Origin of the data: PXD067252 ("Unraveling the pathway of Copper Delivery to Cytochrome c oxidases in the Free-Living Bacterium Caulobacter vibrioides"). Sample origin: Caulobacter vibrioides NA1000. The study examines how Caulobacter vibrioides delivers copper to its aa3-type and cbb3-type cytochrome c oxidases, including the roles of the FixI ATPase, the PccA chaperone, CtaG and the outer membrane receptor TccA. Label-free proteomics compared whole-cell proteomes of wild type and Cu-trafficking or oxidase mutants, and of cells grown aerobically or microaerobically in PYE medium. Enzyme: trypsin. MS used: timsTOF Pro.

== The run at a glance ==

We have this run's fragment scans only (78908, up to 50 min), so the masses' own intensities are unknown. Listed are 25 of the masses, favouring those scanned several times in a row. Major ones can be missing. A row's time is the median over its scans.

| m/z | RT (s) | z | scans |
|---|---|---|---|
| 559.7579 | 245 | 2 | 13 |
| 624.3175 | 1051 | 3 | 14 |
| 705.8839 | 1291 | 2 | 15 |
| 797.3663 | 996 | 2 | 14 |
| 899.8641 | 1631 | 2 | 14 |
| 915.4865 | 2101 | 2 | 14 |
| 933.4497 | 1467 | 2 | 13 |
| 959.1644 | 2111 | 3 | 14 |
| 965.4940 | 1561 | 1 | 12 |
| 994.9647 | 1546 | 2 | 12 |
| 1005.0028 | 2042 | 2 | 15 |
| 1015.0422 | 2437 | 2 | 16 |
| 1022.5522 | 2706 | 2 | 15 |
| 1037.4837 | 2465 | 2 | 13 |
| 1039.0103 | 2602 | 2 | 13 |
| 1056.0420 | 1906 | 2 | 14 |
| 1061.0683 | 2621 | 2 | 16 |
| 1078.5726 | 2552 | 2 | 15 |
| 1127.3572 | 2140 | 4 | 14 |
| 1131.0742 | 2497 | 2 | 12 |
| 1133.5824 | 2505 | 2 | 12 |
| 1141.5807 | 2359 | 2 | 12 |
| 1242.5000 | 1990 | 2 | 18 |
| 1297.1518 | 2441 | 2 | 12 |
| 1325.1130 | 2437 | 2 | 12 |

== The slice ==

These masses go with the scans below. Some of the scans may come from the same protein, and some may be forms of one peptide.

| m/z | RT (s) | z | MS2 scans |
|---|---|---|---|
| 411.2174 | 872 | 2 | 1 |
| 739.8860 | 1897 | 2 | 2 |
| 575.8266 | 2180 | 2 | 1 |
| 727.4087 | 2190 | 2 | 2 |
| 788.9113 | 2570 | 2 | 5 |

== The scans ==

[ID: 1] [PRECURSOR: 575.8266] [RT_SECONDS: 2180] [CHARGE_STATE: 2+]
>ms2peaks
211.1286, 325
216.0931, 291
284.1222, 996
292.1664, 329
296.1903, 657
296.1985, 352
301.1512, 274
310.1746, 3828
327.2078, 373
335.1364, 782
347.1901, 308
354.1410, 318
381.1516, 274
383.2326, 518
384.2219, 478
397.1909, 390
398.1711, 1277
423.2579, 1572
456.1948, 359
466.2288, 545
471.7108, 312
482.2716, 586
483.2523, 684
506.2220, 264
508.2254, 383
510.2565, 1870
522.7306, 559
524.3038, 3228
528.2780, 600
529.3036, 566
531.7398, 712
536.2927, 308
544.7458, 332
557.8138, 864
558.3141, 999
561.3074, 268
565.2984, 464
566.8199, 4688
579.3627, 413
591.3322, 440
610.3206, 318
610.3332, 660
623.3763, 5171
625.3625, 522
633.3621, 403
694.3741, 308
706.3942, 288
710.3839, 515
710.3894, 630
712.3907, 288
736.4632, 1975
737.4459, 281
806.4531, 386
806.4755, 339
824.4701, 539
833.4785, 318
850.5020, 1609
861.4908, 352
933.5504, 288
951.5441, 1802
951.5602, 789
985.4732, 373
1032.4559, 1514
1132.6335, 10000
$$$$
Matched peaks: y2 at 310.17; y3 at 423.26; y4 at 524.30; y5 at 623.38; y6 at 736.46; y7 at 850.50; y8 at 951.54; b3 at 301.15; b5 at 528.28; y2-18 at 292.17; y7-17 at 833.48; y8-18 at 933.55; b3-17 at 284.12; b4-18 at 397.19; b4-17 at 398.17; b6-17 at 610.32; b7-18 at 710.38; parent-18^2 at 566.82
Likeliest peptide: QATNLVTLYK
Confidence: firm
From: Outer membrane efflux protein (CCNA_00849, A0A0H3C7Y7)

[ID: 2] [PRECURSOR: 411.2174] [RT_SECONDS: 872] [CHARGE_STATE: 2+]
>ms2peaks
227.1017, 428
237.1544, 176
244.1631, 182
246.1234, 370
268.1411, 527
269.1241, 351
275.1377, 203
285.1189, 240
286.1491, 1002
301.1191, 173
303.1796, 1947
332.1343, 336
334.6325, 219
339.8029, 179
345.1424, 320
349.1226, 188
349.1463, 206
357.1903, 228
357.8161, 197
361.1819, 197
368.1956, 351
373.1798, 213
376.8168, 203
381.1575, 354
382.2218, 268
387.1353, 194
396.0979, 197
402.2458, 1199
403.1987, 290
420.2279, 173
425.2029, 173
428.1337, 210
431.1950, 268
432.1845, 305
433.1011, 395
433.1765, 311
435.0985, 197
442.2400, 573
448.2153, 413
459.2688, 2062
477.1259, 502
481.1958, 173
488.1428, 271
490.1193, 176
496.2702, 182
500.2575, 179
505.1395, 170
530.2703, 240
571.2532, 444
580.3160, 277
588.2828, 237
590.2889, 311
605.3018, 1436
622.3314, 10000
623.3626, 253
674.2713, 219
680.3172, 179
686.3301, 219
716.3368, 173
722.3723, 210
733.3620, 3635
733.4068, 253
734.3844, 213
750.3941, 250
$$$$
Matched peaks: y2 at 303.18; y3 at 402.25; y4 at 459.27; y5 at 622.33; y6 at 750.39; y2-17 at 286.15; y4-17 at 442.24; y5-17 at 605.30; y6-17 at 733.36
Likeliest peptide: AQYGVQR
Confidence: firm
From: Outer membrane efflux protein (CCNA_00849, A0A0H3C7Y7)

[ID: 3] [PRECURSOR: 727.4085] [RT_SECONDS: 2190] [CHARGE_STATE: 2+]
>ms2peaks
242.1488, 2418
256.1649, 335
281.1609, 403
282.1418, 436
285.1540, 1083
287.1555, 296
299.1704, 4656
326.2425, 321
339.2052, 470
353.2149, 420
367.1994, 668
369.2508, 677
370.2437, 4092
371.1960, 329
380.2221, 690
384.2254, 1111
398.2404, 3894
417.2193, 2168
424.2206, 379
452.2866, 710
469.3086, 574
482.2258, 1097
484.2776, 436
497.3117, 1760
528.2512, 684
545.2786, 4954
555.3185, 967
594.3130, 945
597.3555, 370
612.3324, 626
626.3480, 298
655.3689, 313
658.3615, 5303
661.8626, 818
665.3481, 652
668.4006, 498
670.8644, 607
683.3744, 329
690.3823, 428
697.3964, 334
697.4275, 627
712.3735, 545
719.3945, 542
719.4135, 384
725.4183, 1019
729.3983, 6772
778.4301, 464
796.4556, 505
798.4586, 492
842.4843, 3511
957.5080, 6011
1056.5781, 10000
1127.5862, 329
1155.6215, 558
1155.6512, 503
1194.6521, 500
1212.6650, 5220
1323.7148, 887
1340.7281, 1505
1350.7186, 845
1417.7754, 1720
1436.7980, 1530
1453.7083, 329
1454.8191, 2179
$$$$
Matched peaks: y3 at 417.22; y4 at 545.28; y5 at 658.36; y6 at 729.40; y7 at 842.48; y8 at 957.51; y9 at 1056.58; y10 at 1155.65; y11 at 1212.67; y12 at 1340.73; y12^2 at 670.86; b2 at 242.15; b3 at 299.17; b4 at 398.24; b5 at 497.31; b6 at 612.33; b7 at 725.42; b8 at 796.46; y4-17 at 528.25; y6-17 at 712.37; y11-18 at 1194.65; y12-18^2 at 661.86; b3-18 at 281.16; b3-17 at 282.14; a4 at 370.24; a5 at 469.31; a7 at 697.43; int GVV at 256.16; int QGV at 285.15; int QGVV at 384.23
Likeliest peptide: LQGVVDLALQQNR
Confidence: firm
From: Outer membrane efflux protein (CCNA_00849, A0A0H3C7Y7)

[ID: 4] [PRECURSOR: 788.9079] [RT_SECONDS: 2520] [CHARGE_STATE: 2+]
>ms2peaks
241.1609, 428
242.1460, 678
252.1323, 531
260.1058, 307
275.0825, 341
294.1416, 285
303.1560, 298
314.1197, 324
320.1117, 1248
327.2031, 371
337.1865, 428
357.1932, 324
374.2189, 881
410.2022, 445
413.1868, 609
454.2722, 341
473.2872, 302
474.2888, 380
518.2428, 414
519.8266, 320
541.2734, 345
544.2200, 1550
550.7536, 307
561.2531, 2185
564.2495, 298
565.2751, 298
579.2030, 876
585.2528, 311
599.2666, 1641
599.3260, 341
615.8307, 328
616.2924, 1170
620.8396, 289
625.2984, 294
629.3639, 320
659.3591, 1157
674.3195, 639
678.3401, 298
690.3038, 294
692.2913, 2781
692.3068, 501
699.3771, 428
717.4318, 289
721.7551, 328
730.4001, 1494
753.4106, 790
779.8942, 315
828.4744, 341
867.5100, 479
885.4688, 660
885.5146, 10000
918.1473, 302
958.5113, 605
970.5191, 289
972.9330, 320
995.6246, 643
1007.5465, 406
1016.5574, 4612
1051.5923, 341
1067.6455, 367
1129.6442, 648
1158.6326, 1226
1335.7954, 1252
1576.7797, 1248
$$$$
Matched peaks: y7 at 717.43; y9 at 885.51; y10 at 1016.56; y11 at 1129.64; y12^2 at 629.36; b3 at 320.11; b5 at 561.25; b6 at 692.29; y9-18 at 867.51; y12-17^2 at 620.84; b5-17 at 544.22; parent-18^2 at 779.89; int MQ at 260.11
Likeliest peptide: GMMQLMPATASLVAR
Confidence: good
From: Soluble lytic murein transglycosylase SdpA (sdpA, A0A0H3C7P1)

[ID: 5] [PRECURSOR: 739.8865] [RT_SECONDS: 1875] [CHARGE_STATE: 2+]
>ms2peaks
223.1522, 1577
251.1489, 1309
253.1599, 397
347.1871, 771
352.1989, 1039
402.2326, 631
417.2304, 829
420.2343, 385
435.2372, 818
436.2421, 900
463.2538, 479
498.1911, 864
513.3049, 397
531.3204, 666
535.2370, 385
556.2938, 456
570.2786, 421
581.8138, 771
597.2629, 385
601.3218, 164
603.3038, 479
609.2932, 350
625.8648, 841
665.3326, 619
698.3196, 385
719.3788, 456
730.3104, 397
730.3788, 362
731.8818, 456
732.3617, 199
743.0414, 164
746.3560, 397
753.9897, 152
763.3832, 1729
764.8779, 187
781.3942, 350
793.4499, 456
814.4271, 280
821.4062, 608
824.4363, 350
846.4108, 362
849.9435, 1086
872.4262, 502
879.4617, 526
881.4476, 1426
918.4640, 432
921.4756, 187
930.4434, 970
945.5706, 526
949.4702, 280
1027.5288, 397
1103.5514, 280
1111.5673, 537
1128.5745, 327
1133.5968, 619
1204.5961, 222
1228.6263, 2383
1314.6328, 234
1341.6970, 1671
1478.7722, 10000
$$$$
Matched peaks: y3 at 347.19; y5 at 531.32; y8 at 879.46; y11 at 1228.63; y12 at 1341.70; b2 at 251.15; b3 at 352.20; b6 at 763.38; y5-18 at 513.30; b4-18 at 435.24; b8-18 at 930.44; b12-18 at 1314.63; a2 at 223.15; parent at 1478.77; int ITTF at 463.25
Likeliest peptide: HITTFYGQLAAEK
Confidence: firm
From: Soluble lytic murein transglycosylase SdpA (sdpA, A0A0H3C7P1)

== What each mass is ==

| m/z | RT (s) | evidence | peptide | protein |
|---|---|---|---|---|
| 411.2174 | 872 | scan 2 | AQYGVQR | Outer membrane efflux protein (A0A0H3C7Y7) |
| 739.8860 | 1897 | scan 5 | HITTFYGQLAAEK | sdpA |
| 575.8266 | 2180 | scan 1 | QATNLVTLYK | Outer membrane efflux protein (A0A0H3C7Y7) |
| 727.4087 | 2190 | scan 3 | LQGVVDLALQQNR | Outer membrane efflux protein (A0A0H3C7Y7) |
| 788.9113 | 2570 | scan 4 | GMMQLMPATASLVAR | sdpA |

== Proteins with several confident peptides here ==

- Scans 1, 2 and 3: 3 peptides of Outer membrane efflux protein (CCNA_00849, A0A0H3C7Y7). These scans cover residues 62-74, 88-94 and 449-458 of its 467 residues.
- Scans 4 and 5: 2 peptides of Soluble lytic murein transglycosylase SdpA (sdpA, A0A0H3C7P1). These scans cover residues 406-418 and 554-568 of its 699 residues.